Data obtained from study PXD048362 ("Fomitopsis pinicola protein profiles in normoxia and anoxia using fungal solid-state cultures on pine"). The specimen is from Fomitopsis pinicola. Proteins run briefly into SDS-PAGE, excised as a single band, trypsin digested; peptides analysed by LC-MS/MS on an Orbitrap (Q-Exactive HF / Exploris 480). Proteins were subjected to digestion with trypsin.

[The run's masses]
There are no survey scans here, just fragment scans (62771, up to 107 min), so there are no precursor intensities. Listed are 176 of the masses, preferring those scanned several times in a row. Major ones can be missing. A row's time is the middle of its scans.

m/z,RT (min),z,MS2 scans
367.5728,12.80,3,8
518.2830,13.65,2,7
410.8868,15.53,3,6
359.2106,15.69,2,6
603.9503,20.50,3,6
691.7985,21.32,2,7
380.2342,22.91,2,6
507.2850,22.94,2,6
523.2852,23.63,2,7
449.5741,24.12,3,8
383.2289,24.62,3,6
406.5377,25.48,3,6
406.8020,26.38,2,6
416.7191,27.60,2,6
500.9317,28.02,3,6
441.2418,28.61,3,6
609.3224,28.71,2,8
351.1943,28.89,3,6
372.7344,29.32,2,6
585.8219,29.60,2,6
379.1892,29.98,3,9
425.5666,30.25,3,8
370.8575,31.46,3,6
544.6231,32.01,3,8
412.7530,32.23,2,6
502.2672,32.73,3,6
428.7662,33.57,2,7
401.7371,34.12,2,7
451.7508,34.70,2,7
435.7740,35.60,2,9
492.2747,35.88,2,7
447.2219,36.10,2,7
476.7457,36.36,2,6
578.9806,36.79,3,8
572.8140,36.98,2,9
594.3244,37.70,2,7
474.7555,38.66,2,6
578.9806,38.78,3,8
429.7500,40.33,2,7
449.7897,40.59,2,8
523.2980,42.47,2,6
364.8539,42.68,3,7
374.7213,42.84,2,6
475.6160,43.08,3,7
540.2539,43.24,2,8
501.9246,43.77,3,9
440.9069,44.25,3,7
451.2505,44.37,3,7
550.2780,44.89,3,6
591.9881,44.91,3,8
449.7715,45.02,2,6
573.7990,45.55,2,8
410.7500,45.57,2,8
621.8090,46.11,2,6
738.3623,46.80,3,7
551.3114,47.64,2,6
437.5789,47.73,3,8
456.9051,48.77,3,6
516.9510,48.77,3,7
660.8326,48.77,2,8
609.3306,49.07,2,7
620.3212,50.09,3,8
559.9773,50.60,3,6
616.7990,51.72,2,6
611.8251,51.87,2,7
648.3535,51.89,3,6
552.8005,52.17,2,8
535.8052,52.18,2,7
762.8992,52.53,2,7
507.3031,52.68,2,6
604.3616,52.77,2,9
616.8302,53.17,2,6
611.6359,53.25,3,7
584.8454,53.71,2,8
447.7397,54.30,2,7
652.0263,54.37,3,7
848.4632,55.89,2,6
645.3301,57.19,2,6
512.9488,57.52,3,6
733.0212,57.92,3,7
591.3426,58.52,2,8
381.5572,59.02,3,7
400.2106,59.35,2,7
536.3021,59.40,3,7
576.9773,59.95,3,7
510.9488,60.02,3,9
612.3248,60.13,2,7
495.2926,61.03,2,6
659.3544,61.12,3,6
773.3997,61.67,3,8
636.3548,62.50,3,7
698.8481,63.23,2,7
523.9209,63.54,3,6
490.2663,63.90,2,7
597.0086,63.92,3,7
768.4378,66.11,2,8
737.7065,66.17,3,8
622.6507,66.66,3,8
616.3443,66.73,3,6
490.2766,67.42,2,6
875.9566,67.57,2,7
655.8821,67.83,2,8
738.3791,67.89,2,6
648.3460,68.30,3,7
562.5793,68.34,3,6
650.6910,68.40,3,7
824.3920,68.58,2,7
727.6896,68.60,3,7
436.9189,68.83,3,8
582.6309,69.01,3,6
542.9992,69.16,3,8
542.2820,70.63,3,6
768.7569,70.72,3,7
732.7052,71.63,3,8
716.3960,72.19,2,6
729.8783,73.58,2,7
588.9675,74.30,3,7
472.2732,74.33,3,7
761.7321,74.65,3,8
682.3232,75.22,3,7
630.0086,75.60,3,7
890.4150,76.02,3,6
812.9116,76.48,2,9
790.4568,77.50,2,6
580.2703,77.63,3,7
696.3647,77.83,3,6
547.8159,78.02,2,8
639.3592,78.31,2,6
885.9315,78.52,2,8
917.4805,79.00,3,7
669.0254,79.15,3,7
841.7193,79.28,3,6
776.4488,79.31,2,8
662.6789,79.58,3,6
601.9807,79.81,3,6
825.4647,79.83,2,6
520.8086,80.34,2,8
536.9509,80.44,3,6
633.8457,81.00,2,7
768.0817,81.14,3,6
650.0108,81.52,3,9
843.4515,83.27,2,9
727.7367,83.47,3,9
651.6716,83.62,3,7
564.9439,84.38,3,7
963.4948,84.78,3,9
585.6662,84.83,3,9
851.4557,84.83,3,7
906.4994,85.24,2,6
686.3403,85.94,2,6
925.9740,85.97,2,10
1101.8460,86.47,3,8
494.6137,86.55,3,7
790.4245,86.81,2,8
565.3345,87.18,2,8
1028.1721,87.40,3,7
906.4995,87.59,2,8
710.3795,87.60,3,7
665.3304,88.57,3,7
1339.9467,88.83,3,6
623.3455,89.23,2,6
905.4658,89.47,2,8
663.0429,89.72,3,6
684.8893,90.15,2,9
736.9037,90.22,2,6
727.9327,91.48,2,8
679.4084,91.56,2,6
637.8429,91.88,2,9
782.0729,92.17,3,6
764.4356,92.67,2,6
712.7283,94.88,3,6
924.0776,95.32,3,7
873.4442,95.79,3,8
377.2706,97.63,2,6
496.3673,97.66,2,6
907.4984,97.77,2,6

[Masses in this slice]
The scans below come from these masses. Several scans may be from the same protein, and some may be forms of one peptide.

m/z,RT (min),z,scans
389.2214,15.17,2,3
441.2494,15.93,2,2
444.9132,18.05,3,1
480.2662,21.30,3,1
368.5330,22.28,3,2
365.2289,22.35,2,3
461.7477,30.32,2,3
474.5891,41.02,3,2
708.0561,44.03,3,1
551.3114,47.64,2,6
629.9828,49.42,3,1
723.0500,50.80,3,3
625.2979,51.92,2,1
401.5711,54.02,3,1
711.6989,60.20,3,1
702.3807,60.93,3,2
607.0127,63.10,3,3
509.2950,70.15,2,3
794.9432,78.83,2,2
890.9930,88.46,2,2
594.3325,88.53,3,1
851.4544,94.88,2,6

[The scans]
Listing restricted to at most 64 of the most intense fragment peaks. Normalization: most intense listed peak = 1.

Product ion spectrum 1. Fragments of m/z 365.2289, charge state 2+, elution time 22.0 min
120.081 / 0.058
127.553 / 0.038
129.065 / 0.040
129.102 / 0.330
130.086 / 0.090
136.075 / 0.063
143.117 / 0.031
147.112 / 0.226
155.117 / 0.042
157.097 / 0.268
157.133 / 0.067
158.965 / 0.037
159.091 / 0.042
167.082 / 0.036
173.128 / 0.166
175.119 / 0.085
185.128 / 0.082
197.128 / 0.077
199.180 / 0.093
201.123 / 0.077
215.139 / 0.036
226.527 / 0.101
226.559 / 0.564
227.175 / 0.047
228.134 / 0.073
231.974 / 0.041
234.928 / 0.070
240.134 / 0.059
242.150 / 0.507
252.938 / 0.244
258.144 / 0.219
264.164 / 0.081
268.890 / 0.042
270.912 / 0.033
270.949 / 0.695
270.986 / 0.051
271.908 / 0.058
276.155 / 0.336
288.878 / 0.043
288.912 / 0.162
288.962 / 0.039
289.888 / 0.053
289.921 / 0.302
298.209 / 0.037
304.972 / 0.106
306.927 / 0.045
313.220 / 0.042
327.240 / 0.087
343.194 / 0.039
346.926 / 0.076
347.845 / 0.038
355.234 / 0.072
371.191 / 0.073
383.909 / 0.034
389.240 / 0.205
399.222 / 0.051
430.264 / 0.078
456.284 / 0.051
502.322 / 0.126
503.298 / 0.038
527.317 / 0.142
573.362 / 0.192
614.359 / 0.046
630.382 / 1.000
Candidates, best first:
1. VGALIEK [99%]
Source protein: Phosphoglycerate kinase (FOMPIDRAFT_1029596, S8EB38, Fomitopsis schrenkii)
Fragment assignments:
| m/z | ion |
|---|---|
| 129.102 | a2 |
| 130.086 | y1-NH3 |
| 147.112 | y1 |
| 157.097 | b2 |
| 228.134 | b3 |
| 242.150 | int. GAL |
| 258.144 | y2-H2O |
| 276.155 | y2 |
| 355.234 | int. GALI |
| 389.240 | y3 |
| 502.322 | y4 |
| 573.362 | y5 |
| 630.382 | y6 |

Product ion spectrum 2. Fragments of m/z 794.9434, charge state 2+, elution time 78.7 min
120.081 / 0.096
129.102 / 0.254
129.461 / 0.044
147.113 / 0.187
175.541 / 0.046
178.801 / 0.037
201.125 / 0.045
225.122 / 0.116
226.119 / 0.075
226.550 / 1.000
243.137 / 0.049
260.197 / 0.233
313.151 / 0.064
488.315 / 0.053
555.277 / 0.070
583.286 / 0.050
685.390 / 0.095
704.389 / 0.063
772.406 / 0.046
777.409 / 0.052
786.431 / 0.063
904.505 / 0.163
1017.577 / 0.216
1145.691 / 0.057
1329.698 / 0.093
Candidates, best first:
1. [Acetyl]-SLSNKLSITDLDLK [99%]
Source protein: Phosphoglycerate kinase (FOMPIDRAFT_1029596, S8EB38, Fomitopsis schrenkii)
Fragment assignments:
| m/z | ion |
|---|---|
| 129.102 | y1-H2O |
| 147.113 | y1 |
| 201.125 | int. LS |
| 225.122 | b2-H2O |
| 243.137 | b2 |
| 260.197 | y2 |
| 488.315 | y4 |
| 555.277 | b5-NH3 |
| 685.390 | b6 |
| 704.389 | y6 |
| 772.406 | b7 |
| 786.431 | precursor-NH3²⁺ |
| 904.505 | y8 |
| 1017.577 | y9 |
| 1145.691 | y10 |
| 1329.698 | b12 |

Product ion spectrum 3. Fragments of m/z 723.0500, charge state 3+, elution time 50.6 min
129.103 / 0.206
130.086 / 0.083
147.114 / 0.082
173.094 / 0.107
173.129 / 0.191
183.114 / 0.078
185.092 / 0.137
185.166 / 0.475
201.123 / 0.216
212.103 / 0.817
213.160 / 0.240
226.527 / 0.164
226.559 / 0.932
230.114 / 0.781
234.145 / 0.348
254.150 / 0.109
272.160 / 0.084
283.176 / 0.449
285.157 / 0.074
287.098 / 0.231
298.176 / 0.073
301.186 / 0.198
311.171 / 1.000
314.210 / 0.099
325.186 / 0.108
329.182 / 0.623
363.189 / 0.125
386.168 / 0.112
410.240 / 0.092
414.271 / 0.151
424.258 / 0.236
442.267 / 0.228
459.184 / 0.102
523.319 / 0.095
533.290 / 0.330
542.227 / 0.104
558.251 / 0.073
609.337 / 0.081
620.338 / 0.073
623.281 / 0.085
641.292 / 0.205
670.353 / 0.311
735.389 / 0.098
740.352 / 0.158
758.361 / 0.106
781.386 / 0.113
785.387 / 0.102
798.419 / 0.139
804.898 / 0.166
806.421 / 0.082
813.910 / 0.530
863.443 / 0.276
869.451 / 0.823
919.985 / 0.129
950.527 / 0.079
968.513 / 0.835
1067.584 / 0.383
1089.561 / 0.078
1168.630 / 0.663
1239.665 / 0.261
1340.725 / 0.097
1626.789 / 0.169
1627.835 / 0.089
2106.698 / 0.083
Candidates, best first:
1. GATVIVGGGDTATVVAQHGLESK [99%]
Source protein: Phosphoglycerate kinase (FOMPIDRAFT_1029596, S8EB38, Fomitopsis schrenkii)
Fragment assignments:
| m/z | ion |
|---|---|
| 129.103 | y1-H2O |
| 130.086 | y1-NH3 |
| 147.114 | y1 |
| 173.094 | y3-H2O²⁺ |
| 173.129 | int. TV-CO |
| 183.114 | int. TV-H2O |
| 185.166 | int. VI-CO |
| 201.123 | int. TV |
| 212.103 | b3-H2O |
| 213.160 | int. VI |
| 230.114 | b3 |
| 234.145 | y2 |
| 254.150 | int. ATV-H2O |
| 272.160 | int. ATV |
| 287.098 | int. GGGD |
| 301.186 | a4 |
| 311.171 | b4-H2O |
| 314.210 | int. TVI |
| 329.182 | b4 |
| 363.189 | y3 |
| 414.271 | a5 |
| 424.258 | b5-H2O |
| 442.267 | b5 |
| 523.319 | b6-H2O |
| 533.290 | y5 |
| 620.338 | y12²⁺ |
| 670.353 | y6 |
| 781.386 | y7-NH3 |
| 785.387 | y16²⁺ |
| 798.419 | y7 |
| 804.898 | y17-H2O²⁺ |
| 813.910 | y17²⁺ |
| 863.443 | y18²⁺ |
| 869.451 | y8 |
| 919.985 | y19²⁺ |
| 968.513 | y9 |
| 1067.584 | y10 |
| 1168.630 | y11 |
| 1239.665 | y12 |
| 1340.725 | y13 |
| 1626.789 | y17 |

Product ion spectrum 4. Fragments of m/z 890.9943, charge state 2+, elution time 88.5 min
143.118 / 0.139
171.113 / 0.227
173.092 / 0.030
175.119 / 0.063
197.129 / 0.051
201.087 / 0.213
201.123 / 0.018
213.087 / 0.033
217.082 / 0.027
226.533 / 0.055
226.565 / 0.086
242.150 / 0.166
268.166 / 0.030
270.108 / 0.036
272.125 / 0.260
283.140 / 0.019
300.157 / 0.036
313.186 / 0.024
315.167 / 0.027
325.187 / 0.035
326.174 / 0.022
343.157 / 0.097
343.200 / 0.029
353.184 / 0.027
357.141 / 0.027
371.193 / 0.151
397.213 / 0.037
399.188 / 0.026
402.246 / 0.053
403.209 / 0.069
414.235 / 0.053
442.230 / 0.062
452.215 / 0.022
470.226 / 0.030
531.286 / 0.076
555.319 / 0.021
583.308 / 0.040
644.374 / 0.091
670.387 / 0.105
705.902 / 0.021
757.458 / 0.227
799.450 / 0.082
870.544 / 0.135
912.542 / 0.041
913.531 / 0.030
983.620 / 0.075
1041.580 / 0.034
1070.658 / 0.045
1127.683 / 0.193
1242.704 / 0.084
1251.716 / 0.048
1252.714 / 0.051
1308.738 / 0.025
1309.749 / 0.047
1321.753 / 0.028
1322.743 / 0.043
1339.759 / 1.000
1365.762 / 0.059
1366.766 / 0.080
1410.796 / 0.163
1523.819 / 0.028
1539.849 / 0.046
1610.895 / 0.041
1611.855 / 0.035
Candidates, best first:
1. AVAEAPDGSLILLENLR [99%]
Source protein: Phosphoglycerate kinase (FOMPIDRAFT_1029596, S8EB38, Fomitopsis schrenkii)
Fragment assignments:
| m/z | ion |
|---|---|
| 143.118 | a2 |
| 171.113 | b2 |
| 173.092 | int. AE-CO |
| 175.119 | y1 |
| 201.087 | int. AE |
| 201.123 | int. SL |
| 213.087 | int. PD |
| 242.150 | b3 |
| 270.108 | int. PDG |
| 272.125 | int. AEA |
| 300.157 | int. VAE |
| 353.184 | b4-H2O |
| 357.141 | int. PDGS |
| 371.193 | b4 |
| 402.246 | y3 |
| 442.230 | b5 |
| 470.226 | int. PDGSL |
| 531.286 | y4 |
| 583.308 | int. PDGSLI |
| 644.374 | y5 |
| 670.387 | y12²⁺ |
| 705.902 | y13²⁺ |
| 757.458 | y6 |
| 870.544 | y7 |
| 983.620 | y8 |
| 1070.658 | y9 |
| 1127.683 | y10 |
| 1242.704 | y11 |
| 1321.753 | y12-H2O |
| 1322.743 | y12-NH3 |
| 1339.759 | y12 |
| 1410.796 | y13 |
| 1539.849 | y14 |
Further peaks fit a co-eluting peptide: AAISAGGPIELPSLVPMR (2+, m/z 890.00): b4 343.200, b5 414.235, y7 799.450, y9 1041.580, y11 1251.716, y12 1308.738, y13 1365.762, y15 1523.819

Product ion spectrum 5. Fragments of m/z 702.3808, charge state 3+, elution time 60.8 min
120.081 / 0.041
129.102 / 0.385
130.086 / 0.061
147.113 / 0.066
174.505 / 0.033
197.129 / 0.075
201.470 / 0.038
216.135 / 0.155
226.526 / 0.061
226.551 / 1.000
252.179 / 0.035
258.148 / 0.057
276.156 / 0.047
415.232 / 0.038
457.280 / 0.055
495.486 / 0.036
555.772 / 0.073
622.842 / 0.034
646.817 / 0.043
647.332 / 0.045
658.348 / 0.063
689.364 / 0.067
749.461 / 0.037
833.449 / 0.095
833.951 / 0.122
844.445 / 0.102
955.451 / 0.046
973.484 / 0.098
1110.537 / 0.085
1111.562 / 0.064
Candidates, best first:
1. [Gln->pyro-Glu]-QISKPVIFVHESVGPEVEK [90%]
Source protein: Phosphoglycerate kinase (FOMPIDRAFT_1029596, S8EB38, Fomitopsis schrenkii)
Fragment assignments:
| m/z | ion |
|---|---|
| 120.081 | imm(F) |
| 129.102 | y1-H2O |
| 130.086 | y1-NH3 |
| 147.113 | y1 |
| 197.129 | a2 |
| 258.148 | y2-H2O |
| 276.156 | y2 |
| 457.280 | int. PVIF |
| 555.772 | y10²⁺ |
| 622.842 | b11-NH3²⁺ |
| 658.348 | y6 |
| 749.461 | b7 |
| 833.449 | y15²⁺ |
| 833.951 | y15²⁺ 13C |
| 844.445 | y8 |
| 973.484 | y9 |
| 1110.537 | y10 |

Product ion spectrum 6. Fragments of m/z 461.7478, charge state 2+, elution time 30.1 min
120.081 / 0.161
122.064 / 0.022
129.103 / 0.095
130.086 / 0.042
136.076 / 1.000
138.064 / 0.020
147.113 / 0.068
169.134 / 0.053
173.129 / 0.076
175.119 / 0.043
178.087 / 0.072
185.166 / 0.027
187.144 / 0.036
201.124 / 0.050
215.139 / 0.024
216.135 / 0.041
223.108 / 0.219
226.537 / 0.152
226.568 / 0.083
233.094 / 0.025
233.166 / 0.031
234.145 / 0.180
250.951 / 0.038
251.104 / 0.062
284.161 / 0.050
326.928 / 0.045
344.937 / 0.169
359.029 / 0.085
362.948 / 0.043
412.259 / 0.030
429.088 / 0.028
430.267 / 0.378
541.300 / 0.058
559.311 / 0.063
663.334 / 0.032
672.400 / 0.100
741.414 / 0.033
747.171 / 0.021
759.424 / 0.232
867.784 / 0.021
Candidates, best first:
1. YSLEPVSK [99%]
Source protein: Phosphoglycerate kinase (FOMPIDRAFT_1029596, S8EB38, Fomitopsis schrenkii)
Fragment assignments:
| m/z | ion |
|---|---|
| 129.103 | y1-H2O |
| 130.086 | y1-NH3 |
| 136.076 | imm(Y) |
| 147.113 | y1 |
| 173.129 | int. SL-CO |
| 201.124 | int. SL |
| 216.135 | y2-H2O |
| 223.108 | a2 |
| 233.094 | b2-H2O |
| 234.145 | y2 |
| 251.104 | b2 |
| 284.161 | int. PVS |
| 412.259 | y4-H2O |
| 430.267 | y4 |
| 541.300 | y5-H2O |
| 559.311 | y5 |
| 672.400 | y6 |
| 741.414 | y7-H2O |
| 759.424 | y7 |

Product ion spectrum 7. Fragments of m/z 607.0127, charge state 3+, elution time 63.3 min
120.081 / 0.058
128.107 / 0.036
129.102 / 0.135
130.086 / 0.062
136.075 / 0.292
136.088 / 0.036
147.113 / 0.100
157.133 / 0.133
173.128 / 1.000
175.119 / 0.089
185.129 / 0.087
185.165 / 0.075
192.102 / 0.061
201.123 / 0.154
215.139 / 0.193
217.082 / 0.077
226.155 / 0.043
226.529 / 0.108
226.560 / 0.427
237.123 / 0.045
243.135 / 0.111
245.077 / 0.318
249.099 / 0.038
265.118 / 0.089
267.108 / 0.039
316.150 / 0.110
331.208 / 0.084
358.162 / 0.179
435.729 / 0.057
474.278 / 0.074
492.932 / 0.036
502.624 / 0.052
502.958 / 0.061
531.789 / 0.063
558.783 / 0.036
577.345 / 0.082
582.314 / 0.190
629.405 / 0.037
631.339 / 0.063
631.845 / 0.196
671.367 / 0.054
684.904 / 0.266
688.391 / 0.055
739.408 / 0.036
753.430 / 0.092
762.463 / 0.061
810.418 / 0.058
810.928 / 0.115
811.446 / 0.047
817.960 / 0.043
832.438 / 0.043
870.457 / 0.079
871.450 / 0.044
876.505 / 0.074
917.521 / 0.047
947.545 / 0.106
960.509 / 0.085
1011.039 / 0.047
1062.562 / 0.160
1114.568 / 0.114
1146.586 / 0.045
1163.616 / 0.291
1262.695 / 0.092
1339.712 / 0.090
Candidates, best first:
1. ALEHPERPFLAILGGAK [90%]
Source protein: Phosphoglycerate kinase (FOMPIDRAFT_1029596, S8EB38, Fomitopsis schrenkii)
Fragment assignments:
| m/z | ion |
|---|---|
| 120.081 | imm(F) |
| 129.102 | y1-H2O |
| 130.086 | y1-NH3 |
| 147.113 | y1 |
| 157.133 | a2 |
| 185.129 | b2 |
| 201.123 | y2-NH3 |
| 502.624 | y14³⁺ |
| 502.958 | y14³⁺ 13C |
| 629.405 | y7 |
| 631.339 | b11²⁺ |
| 684.904 | y13²⁺ |
| 753.430 | y14²⁺ |
| 817.960 | y15²⁺ |

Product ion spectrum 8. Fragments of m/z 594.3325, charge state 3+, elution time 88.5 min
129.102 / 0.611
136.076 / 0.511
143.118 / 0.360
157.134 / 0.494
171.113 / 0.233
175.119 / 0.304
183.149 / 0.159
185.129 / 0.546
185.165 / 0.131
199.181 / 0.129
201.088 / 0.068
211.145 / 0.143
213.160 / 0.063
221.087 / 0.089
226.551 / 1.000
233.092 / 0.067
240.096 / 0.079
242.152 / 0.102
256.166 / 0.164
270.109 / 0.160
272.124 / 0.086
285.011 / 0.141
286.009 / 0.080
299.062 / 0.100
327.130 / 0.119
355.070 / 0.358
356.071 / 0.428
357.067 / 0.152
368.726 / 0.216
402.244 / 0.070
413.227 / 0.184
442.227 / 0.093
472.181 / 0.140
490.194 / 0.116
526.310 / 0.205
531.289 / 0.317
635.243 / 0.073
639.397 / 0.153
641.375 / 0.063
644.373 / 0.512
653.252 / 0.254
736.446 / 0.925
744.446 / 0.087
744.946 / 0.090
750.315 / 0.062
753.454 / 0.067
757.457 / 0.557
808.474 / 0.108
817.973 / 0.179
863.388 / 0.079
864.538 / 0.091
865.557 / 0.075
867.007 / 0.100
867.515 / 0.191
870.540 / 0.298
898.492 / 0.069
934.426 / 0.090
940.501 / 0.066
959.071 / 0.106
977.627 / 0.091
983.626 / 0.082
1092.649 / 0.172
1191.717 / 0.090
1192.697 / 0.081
The same neutral mass as scan 4, at another charge and at about the same time. Shared peaks include scan 4's b5, y1, y3, y4, y5, y6, y7 and y8.
Candidates, best first:
1. AVAEAPDGSLILLENLR [99%]
Source protein: Phosphoglycerate kinase (FOMPIDRAFT_1029596, S8EB38, Fomitopsis schrenkii)
Fragment assignments:
| m/z | ion |
|---|---|
| 143.118 | a2 |
| 171.113 | b2 |
| 175.119 | y1 |
| 242.152 | b3 |
| 270.109 | int. PDG |
| 272.124 | int. AEA |
| 402.244 | y3 |
| 442.227 | b5 |
| 531.289 | y4 |
| 644.373 | y5 |
| 757.457 | y6 |
| 870.540 | y7 |
| 983.626 | y8 |

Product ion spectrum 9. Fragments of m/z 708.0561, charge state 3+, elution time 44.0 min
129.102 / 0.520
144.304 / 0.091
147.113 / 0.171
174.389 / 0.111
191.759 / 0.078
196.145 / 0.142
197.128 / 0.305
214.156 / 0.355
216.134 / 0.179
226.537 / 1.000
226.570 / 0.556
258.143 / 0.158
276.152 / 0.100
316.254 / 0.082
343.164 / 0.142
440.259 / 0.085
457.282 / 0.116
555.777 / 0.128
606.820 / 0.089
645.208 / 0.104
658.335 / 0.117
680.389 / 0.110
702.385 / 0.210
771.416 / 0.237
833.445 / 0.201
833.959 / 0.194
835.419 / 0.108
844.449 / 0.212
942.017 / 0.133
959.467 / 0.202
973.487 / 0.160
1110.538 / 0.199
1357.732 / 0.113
Compared with scan 5, this peptide measures about 17.03 Da heavier. Shared peaks include that scan's y1, y2, y6, y8, y9, y10, y10²⁺ and y15²⁺.
Candidates, best first:
1. QISKPVIFVHESVGPEVEK [90%]
Source protein: Phosphoglycerate kinase (FOMPIDRAFT_1029596, S8EB38, Fomitopsis schrenkii)
Fragment assignments:
| m/z | ion |
|---|---|
| 129.102 | y1-H2O |
| 147.113 | y1 |
| 214.156 | a2 |
| 258.143 | y2-H2O |
| 276.152 | y2 |
| 457.282 | b4 |
| 555.777 | y10²⁺ |
| 658.335 | y6 |
| 702.385 | precursor-NH3³⁺ |
| 833.445 | y15²⁺ |
| 844.449 | y8 |
| 973.487 | y9 |
| 1110.538 | y10 |

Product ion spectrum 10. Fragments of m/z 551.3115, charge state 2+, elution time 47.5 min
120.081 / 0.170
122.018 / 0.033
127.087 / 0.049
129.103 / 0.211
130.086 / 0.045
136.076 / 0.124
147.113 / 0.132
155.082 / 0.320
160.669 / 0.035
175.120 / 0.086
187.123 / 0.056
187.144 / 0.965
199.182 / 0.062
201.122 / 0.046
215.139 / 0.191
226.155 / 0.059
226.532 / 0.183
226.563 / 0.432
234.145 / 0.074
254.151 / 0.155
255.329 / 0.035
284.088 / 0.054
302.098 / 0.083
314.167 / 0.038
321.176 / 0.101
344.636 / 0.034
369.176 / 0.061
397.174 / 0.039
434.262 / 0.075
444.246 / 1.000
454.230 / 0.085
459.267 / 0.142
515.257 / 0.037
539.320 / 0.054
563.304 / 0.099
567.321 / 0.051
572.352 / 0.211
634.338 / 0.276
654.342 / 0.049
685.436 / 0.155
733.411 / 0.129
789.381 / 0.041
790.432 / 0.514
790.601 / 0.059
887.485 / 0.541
Candidates, best first:
1. TLPGVAELSSK [99%]
Source protein: Phosphoglycerate kinase (FOMPIDRAFT_1029596, S8EB38, Fomitopsis schrenkii)
Fragment assignments:
| m/z | ion |
|---|---|
| 127.087 | int. PG-CO |
| 129.103 | y1-H2O |
| 130.086 | y1-NH3 |
| 147.113 | y1 |
| 155.082 | int. PG |
| 187.144 | a2 |
| 201.122 | int. LS |
| 215.139 | b2 |
| 234.145 | y2 |
| 254.151 | int. PGV |
| 321.176 | y3 |
| 434.262 | y4 |
| 444.246 | y9²⁺ |
| 454.230 | int. PGVAE |
| 539.320 | b6 |
| 563.304 | y5 |
| 634.338 | y6 |
| 733.411 | y7 |
| 790.432 | y8 |
| 887.485 | y9 |
Further peaks fit a co-eluting peptide: EGDILIVQGR (2+, m/z 550.31): y1 175.120, b3 302.098, y4 459.267, y5 572.352, y6 685.436

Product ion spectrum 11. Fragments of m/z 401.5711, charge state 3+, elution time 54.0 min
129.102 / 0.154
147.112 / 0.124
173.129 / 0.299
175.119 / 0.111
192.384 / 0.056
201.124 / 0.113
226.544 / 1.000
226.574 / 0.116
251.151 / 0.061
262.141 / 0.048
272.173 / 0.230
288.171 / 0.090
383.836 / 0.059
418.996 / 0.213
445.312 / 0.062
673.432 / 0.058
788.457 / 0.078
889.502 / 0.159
Candidates, best first:
1. LSITDLDLKGK [99%]
Source protein: Phosphoglycerate kinase (FOMPIDRAFT_1029596, S8EB38, Fomitopsis schrenkii)
Fragment assignments:
| m/z | ion |
|---|---|
| 129.102 | y1-H2O |
| 147.112 | y1 |
| 173.129 | a2 |
| 201.124 | b2 |
| 445.312 | y4 |
| 673.432 | y6 |
| 788.457 | y7 |
| 889.502 | y8 |

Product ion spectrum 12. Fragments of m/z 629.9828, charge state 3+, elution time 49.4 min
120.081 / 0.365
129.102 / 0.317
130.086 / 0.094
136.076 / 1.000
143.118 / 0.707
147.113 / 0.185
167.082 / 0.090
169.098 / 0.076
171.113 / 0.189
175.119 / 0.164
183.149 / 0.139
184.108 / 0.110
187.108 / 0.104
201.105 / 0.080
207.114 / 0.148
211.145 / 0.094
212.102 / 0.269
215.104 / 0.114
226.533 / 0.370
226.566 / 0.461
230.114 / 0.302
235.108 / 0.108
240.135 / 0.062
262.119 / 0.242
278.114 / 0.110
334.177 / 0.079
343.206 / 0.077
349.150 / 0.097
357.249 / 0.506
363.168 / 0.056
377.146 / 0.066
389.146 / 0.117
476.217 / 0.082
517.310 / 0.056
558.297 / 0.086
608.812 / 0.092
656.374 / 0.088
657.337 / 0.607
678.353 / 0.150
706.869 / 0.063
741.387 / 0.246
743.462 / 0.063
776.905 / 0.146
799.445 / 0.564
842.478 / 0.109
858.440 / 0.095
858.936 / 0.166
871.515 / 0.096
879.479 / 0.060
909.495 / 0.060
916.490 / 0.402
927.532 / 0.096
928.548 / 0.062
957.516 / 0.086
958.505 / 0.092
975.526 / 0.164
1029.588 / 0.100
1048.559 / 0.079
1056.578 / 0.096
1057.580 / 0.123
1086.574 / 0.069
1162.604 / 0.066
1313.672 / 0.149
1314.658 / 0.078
Candidates, best first:
1. VDFNVPMQDGKVTNPAR [99%]
Source protein: Phosphoglycerate kinase (FOMPIDRAFT_1029596, S8EB38, Fomitopsis schrenkii)
Fragment assignments:
| m/z | ion |
|---|---|
| 120.081 | imm(F) |
| 175.119 | y1 |
| 187.108 | a2 |
| 215.104 | b2 |
| 334.177 | a3 |
| 343.206 | y3 |
| 476.217 | b4 |
| 558.297 | y5 |
| 608.812 | y11²⁺ |
| 657.337 | y12²⁺ |
| 706.869 | y13²⁺ |
| 842.478 | y8 |
| 957.516 | y9 |
| 1313.672 | y12 |

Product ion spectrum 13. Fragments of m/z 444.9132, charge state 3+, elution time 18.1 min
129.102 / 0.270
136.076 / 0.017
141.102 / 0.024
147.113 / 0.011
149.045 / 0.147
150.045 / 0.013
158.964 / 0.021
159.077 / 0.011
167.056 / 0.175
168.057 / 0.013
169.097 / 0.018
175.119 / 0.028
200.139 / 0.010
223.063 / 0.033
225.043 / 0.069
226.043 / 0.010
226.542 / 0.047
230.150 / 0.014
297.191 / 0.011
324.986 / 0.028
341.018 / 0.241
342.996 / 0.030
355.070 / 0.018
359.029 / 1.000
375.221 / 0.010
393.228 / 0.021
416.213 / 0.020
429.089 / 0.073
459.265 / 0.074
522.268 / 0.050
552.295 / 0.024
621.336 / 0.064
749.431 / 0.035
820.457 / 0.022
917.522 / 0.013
Candidates, best first:
1. TKADPAKVEAFR [90%]
Source protein: Phosphoglycerate kinase (FOMPIDRAFT_1029596, S8EB38, Fomitopsis schrenkii)
Fragment assignments:
| m/z | ion |
|---|---|
| 175.119 | y1 |
| 230.150 | b2 |
| 375.221 | y6²⁺ |
| 393.228 | y3 |
| 416.213 | b4 |
| 459.265 | y8²⁺ |
| 522.268 | y4 |
| 552.295 | y10²⁺ |
| 621.336 | y5 |
| 749.431 | y6 |
| 917.522 | y8 |

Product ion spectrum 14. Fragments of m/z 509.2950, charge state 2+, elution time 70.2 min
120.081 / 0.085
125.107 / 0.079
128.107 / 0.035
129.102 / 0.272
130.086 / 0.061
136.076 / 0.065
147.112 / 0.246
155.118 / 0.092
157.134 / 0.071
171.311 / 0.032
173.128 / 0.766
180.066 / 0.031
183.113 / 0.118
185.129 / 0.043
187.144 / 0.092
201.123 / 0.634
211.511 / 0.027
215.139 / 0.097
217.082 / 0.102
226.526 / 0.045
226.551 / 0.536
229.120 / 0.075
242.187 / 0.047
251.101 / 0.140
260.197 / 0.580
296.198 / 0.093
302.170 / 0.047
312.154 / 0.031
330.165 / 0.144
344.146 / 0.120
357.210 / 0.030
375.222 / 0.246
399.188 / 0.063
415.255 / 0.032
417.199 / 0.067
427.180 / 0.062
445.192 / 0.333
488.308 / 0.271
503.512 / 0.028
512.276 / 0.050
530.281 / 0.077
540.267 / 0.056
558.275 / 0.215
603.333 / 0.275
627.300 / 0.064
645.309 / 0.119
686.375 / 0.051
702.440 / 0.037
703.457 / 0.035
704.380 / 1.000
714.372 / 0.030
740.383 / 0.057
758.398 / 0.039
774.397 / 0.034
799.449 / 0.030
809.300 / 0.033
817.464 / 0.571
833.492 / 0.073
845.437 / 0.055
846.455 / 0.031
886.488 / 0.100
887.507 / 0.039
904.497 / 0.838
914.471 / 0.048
Against scan 11, the neutral mass is about 185.12 Da lighter. The peaks in common include that scan's b2 and y1. Moved by the same mass: scan 11's y4 to 260.197 (y2 here), y6 to 488.308 (y4 here), y7 to 603.333 (y5 here), y8 to 704.380 (y6 here).
Candidates, best first:
1. LSITDLDLK [99%]
Source protein: Phosphoglycerate kinase (FOMPIDRAFT_1029596, S8EB38, Fomitopsis schrenkii)
Fragment assignments:
| m/z | ion |
|---|---|
| 129.102 | y1-H2O |
| 130.086 | y1-NH3 |
| 147.112 | y1 |
| 173.128 | a2 |
| 183.113 | b2-H2O |
| 187.144 | int. IT-CO |
| 201.123 | b2 |
| 215.139 | int. IT |
| 217.082 | int. TD |
| 229.120 | int. DL |
| 242.187 | y2-H2O |
| 260.197 | y2 |
| 296.198 | b3-H2O |
| 302.170 | y5²⁺ |
| 312.154 | int. ITD-H2O |
| 330.165 | int. ITD |
| 344.146 | int. DLD |
| 357.210 | y3-H2O |
| 375.222 | y3 |
| 415.255 | b4 |
| 417.199 | int. SITD |
| 445.192 | int. TDLD |
| 488.308 | y4 |
| 512.276 | b5-H2O |
| 530.281 | b5 |
| 603.333 | y5 |
| 686.375 | y6-H2O |
| 704.380 | y6 |
| 740.383 | b7-H2O |
| 758.398 | b7 |
| 799.449 | y7-H2O |
| 817.464 | y7 |
| 886.488 | y8-H2O |
| 904.497 | y8 |

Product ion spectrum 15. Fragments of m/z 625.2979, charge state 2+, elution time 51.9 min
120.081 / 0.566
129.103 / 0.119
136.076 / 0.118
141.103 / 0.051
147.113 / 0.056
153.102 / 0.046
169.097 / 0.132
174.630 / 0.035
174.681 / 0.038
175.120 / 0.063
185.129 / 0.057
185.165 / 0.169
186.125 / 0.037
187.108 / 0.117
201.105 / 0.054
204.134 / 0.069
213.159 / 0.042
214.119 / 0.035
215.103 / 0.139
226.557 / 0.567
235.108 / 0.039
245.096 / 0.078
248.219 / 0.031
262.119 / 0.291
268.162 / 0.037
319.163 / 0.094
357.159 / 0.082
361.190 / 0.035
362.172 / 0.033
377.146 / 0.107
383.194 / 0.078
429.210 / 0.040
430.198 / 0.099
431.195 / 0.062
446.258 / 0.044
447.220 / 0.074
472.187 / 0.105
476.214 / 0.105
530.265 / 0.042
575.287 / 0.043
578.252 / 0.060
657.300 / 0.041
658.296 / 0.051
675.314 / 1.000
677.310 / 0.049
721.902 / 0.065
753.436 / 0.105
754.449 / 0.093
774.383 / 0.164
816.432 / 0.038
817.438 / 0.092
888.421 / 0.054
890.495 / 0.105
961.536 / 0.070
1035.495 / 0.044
Against scan 12, this peptide measures about 638.35 Da lighter. Recurring here: that scan's b2 and b4. Moved by the same mass: scan 12's y8 to 204.134 (y2 here), y9 to 319.163 (y3 here), y12 to 675.314 (y6 here).
Candidates, best first:
1. VDFNVPMQDGK [99%]
Source protein: Phosphoglycerate kinase (FOMPIDRAFT_1029596, S8EB38, Fomitopsis schrenkii)
Fragment assignments:
| m/z | ion |
|---|---|
| 120.081 | imm(F) |
| 129.103 | y1-H2O |
| 147.113 | y1 |
| 186.125 | y2-H2O |
| 187.108 | a2 |
| 204.134 | y2 |
| 214.119 | int. NV |
| 215.103 | b2 |
| 262.119 | int. FN |
| 319.163 | y3 |
| 357.159 | int. PMQ |
| 361.190 | int. FNV |
| 362.172 | b3 |
| 377.146 | int. DFN |
| 429.210 | y4-H2O |
| 430.198 | y4-NH3 |
| 447.220 | y4 |
| 472.187 | int. PMQD |
| 476.214 | b4 |
| 575.287 | b5 |
| 657.300 | y6-H2O |
| 675.314 | y6 |
| 774.383 | y7 |
| 888.421 | y8 |
| 1035.495 | y9 |

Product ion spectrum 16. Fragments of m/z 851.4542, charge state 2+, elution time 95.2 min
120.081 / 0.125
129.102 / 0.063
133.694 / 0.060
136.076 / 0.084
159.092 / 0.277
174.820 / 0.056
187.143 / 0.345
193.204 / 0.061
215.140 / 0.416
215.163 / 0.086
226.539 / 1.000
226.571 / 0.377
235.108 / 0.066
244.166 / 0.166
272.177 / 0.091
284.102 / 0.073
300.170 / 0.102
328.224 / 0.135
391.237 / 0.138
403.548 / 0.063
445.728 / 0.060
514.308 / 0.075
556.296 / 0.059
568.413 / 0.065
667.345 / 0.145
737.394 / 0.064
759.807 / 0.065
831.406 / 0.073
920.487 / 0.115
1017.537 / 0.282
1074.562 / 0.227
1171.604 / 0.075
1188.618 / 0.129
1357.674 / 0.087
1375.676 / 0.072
Candidates, best first:
1. TILWNGPPGVFEFPK [99%]
Source protein: Phosphoglycerate kinase (FOMPIDRAFT_1029596, S8EB38, Fomitopsis schrenkii)
Fragment assignments:
| m/z | ion |
|---|---|
| 120.081 | imm(F) |
| 129.102 | y1-H2O |
| 159.092 | imm(W) |
| 187.143 | a2 |
| 215.140 | b2 |
| 244.166 | y2 |
| 272.177 | int. LW-CO |
| 300.170 | int. LW |
| 328.224 | b3 |
| 391.237 | y3 |
| 514.308 | b4 |
| 667.345 | y5 |
| 920.487 | y8 |
| 1017.537 | y9 |
| 1074.562 | y10 |
| 1188.618 | y11 |
| 1357.674 | y12-NH3 |

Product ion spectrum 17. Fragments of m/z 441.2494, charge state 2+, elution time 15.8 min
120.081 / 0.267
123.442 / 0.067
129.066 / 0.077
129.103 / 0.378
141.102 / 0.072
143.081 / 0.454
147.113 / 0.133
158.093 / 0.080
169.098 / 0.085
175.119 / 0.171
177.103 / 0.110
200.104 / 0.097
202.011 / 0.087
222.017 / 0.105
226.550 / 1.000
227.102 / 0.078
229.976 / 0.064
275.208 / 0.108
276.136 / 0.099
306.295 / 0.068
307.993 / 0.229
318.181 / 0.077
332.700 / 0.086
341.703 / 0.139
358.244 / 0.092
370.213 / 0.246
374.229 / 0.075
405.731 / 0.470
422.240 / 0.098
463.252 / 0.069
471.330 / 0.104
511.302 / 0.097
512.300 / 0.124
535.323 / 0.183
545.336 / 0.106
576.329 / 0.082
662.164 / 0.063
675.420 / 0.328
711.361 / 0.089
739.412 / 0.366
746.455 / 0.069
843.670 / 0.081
Candidates, best first:
1. AAGFLM[Oxidation]KK [99%]
Source protein: Phosphoglycerate kinase (FOMPIDRAFT_1029596, S8EB38, Fomitopsis schrenkii)
Fragment assignments:
| m/z | ion |
|---|---|
| 120.081 | imm(F) |
| 129.103 | y1-H2O |
| 143.081 | b2 |
| 147.113 | y1 |
| 200.104 | b3 |
| 275.208 | y2 |
| 276.136 | int. AGF |
| 318.181 | int. GFL |
| 341.703 | y5²⁺ |
| 358.244 | y3-CH4SO |
| 370.213 | y6²⁺ |
| 405.731 | y7²⁺ |
| 422.240 | y3 |
| 471.330 | y4-CH4SO |
| 535.323 | y4 |
| 675.420 | y6-CH4SO |
| 739.412 | y6 |
| 746.455 | y7-CH4SO |

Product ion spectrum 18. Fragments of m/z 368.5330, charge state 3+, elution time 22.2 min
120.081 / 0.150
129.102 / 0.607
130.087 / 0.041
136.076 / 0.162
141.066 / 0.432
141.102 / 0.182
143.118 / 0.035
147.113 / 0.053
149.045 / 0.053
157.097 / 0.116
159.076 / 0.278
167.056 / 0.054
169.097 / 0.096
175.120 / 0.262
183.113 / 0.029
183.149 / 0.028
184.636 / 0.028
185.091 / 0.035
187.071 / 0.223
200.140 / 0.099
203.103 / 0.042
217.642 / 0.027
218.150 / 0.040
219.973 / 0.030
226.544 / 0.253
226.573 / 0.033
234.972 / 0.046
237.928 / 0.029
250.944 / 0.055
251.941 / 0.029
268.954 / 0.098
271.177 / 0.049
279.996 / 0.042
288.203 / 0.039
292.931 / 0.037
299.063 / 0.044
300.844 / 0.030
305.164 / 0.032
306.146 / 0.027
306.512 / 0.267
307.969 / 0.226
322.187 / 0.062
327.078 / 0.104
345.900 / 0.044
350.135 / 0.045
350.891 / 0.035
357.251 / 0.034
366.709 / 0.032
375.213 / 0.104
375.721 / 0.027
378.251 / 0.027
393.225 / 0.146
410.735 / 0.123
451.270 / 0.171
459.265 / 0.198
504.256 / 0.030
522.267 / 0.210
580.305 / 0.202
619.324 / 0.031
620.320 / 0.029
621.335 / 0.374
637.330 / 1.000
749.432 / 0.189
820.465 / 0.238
Compared with scan 13, this peptide measures about 229.14 Da lighter. Shared peaks include that scan's y1, y3, y4, y5, y6 and y8²⁺. Shifted by that mass: that scan's b4 to 187.071 (b2 here).
Candidates, best first:
1. ADPAKVEAFR [99%]
Source protein: Phosphoglycerate kinase (FOMPIDRAFT_1029596, S8EB38, Fomitopsis schrenkii)
Fragment assignments:
| m/z | ion |
|---|---|
| 120.081 | imm(F) |
| 159.076 | a2 |
| 175.120 | y1 |
| 187.071 | b2 |
| 305.164 | y2-NH3 |
| 306.512 | y8³⁺ |
| 322.187 | y2 |
| 366.709 | y6-NH3²⁺ |
| 375.213 | y3-H2O |
| 393.225 | y3 |
| 410.735 | y7²⁺ |
| 459.265 | y8²⁺ |
| 504.256 | y4-H2O |
| 522.267 | y4 |
| 621.335 | y5 |
| 749.432 | y6 |
| 820.465 | y7 |

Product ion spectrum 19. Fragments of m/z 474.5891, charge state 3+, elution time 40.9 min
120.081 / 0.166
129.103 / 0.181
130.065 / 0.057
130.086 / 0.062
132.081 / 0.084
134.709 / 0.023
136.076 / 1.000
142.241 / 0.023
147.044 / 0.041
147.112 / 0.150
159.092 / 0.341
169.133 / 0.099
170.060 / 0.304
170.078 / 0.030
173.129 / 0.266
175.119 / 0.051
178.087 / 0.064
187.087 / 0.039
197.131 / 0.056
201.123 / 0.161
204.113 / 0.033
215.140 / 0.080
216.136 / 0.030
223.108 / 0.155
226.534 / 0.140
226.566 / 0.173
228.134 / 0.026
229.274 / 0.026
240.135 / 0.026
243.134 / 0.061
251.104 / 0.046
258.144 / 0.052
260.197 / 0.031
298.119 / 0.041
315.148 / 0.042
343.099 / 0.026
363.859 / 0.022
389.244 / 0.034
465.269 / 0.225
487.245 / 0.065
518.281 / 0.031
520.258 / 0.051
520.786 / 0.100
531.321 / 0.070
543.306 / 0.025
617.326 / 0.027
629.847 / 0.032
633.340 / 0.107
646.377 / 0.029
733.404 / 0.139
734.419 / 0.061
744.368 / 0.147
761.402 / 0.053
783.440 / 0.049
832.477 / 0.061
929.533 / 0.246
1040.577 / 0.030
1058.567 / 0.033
Relative to scan 6, this peptide measures about 499.26 Da heavier. Recurring here: scan 6's b2 and y1. Moved by the same mass: scan 6's y2 to 733.404 (y6 here), y4 to 929.533 (y8 here), y5 to 1058.567 (y9 here).
Candidates, best first:
1. YSLEPVSKELEK [99%]
Source protein: Phosphoglycerate kinase (FOMPIDRAFT_1029596, S8EB38, Fomitopsis schrenkii)
Fragment assignments:
| m/z | ion |
|---|---|
| 129.103 | y1-H2O |
| 130.086 | y1-NH3 |
| 136.076 | imm(Y) |
| 147.112 | y1 |
| 173.129 | int. SL-CO |
| 201.123 | int. SL |
| 215.140 | int. LE-CO |
| 216.136 | int. SK |
| 223.108 | a2 |
| 243.134 | int. LE |
| 251.104 | b2 |
| 258.144 | y2-H2O |
| 389.244 | y3 |
| 465.269 | y8²⁺ |
| 518.281 | y4 |
| 520.786 | y9-H2O²⁺ |
| 629.847 | y11²⁺ |
| 646.377 | y5 |
| 733.404 | y6 |
| 832.477 | y7 |
| 929.533 | y8 |
| 1040.577 | y9-H2O |
| 1058.567 | y9 |

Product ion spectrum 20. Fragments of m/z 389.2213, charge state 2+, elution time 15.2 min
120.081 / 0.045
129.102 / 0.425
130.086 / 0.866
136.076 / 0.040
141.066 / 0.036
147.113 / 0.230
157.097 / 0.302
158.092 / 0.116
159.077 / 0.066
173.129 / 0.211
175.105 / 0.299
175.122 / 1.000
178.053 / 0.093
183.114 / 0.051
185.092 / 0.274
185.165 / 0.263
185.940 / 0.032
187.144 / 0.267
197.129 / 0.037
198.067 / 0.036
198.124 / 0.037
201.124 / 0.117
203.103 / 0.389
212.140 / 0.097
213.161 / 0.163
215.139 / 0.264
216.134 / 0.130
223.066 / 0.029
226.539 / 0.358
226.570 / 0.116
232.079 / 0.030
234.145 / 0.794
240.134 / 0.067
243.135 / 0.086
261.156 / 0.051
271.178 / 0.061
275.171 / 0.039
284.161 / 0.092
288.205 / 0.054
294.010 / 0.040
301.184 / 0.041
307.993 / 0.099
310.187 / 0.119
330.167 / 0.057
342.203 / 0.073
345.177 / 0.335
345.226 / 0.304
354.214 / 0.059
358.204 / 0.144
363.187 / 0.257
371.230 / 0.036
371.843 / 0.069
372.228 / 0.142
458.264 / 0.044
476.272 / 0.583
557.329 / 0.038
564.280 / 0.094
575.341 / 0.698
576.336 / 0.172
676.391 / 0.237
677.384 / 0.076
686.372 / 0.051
Candidates, best first:
1. TTVLESK [99%]
Source protein: Phosphoglycerate kinase (FOMPIDRAFT_1029596, S8EB38, Fomitopsis schrenkii)
Fragment assignments:
| m/z | ion |
|---|---|
| 129.102 | y1-H2O |
| 130.086 | y1-NH3 |
| 147.113 | y1 |
| 173.129 | int. TV-CO |
| 175.105 | a2 |
| 183.114 | int. TV-H2O |
| 185.092 | b2-H2O |
| 185.165 | int. VL-CO |
| 201.124 | int. TV |
| 203.103 | b2 |
| 213.161 | int. VL |
| 215.139 | int. LE-CO |
| 216.134 | y2-H2O |
| 234.145 | y2 |
| 243.135 | int. LE |
| 284.161 | b3-H2O |
| 330.167 | int. LES |
| 342.203 | int. VLE |
| 345.177 | y3-H2O |
| 363.187 | y3 |
| 458.264 | y4-H2O |
| 476.272 | y4 |
| 557.329 | y5-H2O |
| 575.341 | y5 |
| 676.391 | y6 |

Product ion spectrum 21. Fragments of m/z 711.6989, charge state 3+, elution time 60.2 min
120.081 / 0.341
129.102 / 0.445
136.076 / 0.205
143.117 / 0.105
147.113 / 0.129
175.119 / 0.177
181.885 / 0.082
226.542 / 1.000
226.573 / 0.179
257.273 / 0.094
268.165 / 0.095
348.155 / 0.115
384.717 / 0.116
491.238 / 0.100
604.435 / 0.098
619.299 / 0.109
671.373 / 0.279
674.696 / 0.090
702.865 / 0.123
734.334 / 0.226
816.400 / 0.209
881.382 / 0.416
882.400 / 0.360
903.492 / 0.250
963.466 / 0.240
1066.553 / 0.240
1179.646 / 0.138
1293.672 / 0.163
Candidates, best first:
1. KTLDNVPIGNSLFDQAGSEK [90%]
Source protein: Phosphoglycerate kinase (FOMPIDRAFT_1029596, S8EB38, Fomitopsis schrenkii)
Fragment assignments:
| m/z | ion |
|---|---|
| 120.081 | imm(F) |
| 129.102 | y1-H2O |
| 147.113 | y1 |
| 268.165 | int. PIG |
| 384.717 | b7²⁺ |
| 491.238 | y5 |
| 619.299 | y6 |
| 671.373 | b6 |
| 734.334 | y7 |

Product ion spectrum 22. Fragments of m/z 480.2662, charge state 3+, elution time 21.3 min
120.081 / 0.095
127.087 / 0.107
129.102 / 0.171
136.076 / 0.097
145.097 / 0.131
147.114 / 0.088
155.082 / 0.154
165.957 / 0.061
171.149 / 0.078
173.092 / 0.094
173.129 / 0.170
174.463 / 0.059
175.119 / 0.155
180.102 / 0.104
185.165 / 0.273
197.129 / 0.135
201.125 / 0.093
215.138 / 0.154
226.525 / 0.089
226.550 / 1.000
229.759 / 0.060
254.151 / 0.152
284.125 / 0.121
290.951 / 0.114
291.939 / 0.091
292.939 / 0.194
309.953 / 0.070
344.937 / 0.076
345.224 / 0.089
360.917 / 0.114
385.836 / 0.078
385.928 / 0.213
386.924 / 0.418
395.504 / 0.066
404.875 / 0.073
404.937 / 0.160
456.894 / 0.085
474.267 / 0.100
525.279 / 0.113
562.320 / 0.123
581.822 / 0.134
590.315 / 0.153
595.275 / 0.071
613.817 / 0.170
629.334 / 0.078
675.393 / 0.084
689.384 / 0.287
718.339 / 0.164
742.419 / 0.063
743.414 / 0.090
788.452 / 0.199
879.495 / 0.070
Candidates, best first:
1. VILM[Oxidation]SHLGRPDGK [90%]
Source protein: Phosphoglycerate kinase (FOMPIDRAFT_1029596, S8EB38, Fomitopsis schrenkii)
Fragment assignments:
| m/z | ion |
|---|---|
| 129.102 | y1-H2O |
| 147.114 | y1 |
| 185.165 | a2 |
| 474.267 | precursor-H2O³⁺ |
| 581.822 | y11-CH4SO²⁺ |
| 613.817 | y11²⁺ |
| 629.334 | y6 |
| 742.419 | y7 |

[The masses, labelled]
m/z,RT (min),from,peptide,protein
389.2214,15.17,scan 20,TTVLESK,Phosphoglycerate kinase (S8EB38)
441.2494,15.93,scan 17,AAGFLM[Oxidation]KK,Phosphoglycerate kinase (S8EB38)
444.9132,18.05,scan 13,TKADPAKVEAFR,Phosphoglycerate kinase (S8EB38)
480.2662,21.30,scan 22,VILM[Oxidation]SHLGRPDGK,Phosphoglycerate kinase (S8EB38)
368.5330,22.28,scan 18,ADPAKVEAFR,Phosphoglycerate kinase (S8EB38)
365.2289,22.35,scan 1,VGALIEK,Phosphoglycerate kinase (S8EB38)
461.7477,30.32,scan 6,YSLEPVSK,Phosphoglycerate kinase (S8EB38)
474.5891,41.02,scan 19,YSLEPVSKELEK,Phosphoglycerate kinase (S8EB38)
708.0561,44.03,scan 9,QISKPVIFVHESVGPEVEK,Phosphoglycerate kinase (S8EB38)
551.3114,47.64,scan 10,TLPGVAELSSK,Phosphoglycerate kinase (S8EB38)
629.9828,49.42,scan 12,VDFNVPMQDGKVTNPAR,Phosphoglycerate kinase (S8EB38)
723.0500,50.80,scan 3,GATVIVGGGDTATVVAQHGLESK,Phosphoglycerate kinase (S8EB38)
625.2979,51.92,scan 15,VDFNVPMQDGK,Phosphoglycerate kinase (S8EB38)
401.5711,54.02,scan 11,LSITDLDLKGK,Phosphoglycerate kinase (S8EB38)
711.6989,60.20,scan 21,KTLDNVPIGNSLFDQAGSEK,Phosphoglycerate kinase (S8EB38)
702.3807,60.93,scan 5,[Gln->pyro-Glu]-QISKPVIFVHESVGPEVEK,Phosphoglycerate kinase (S8EB38)
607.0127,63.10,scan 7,ALEHPERPFLAILGGAK,Phosphoglycerate kinase (S8EB38)
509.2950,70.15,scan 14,LSITDLDLK,Phosphoglycerate kinase (S8EB38)
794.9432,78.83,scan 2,[Acetyl]-SLSNKLSITDLDLK,Phosphoglycerate kinase (S8EB38)
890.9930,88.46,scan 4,AVAEAPDGSLILLENLR,Phosphoglycerate kinase (S8EB38)
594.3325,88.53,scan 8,AVAEAPDGSLILLENLR,Phosphoglycerate kinase (S8EB38)
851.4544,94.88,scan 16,TILWNGPPGVFEFPK,Phosphoglycerate kinase (S8EB38)

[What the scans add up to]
- Scans 1, 2, 3, 4, 5, 6, 7, 8, 9, 10, 11, 12, 13, 14, 15, 16, 17, 18, 19, 20, 21 and 22: 20 peptides of Phosphoglycerate kinase (FOMPIDRAFT_1029596, S8EB38, Fomitopsis schrenkii). These scans cover residues 2-17, 23-39, 58-70, 75-122, 139-150, 184-191, 199-215, 245-271, 325-346, 365-387 and 406-416 of its 416 residues.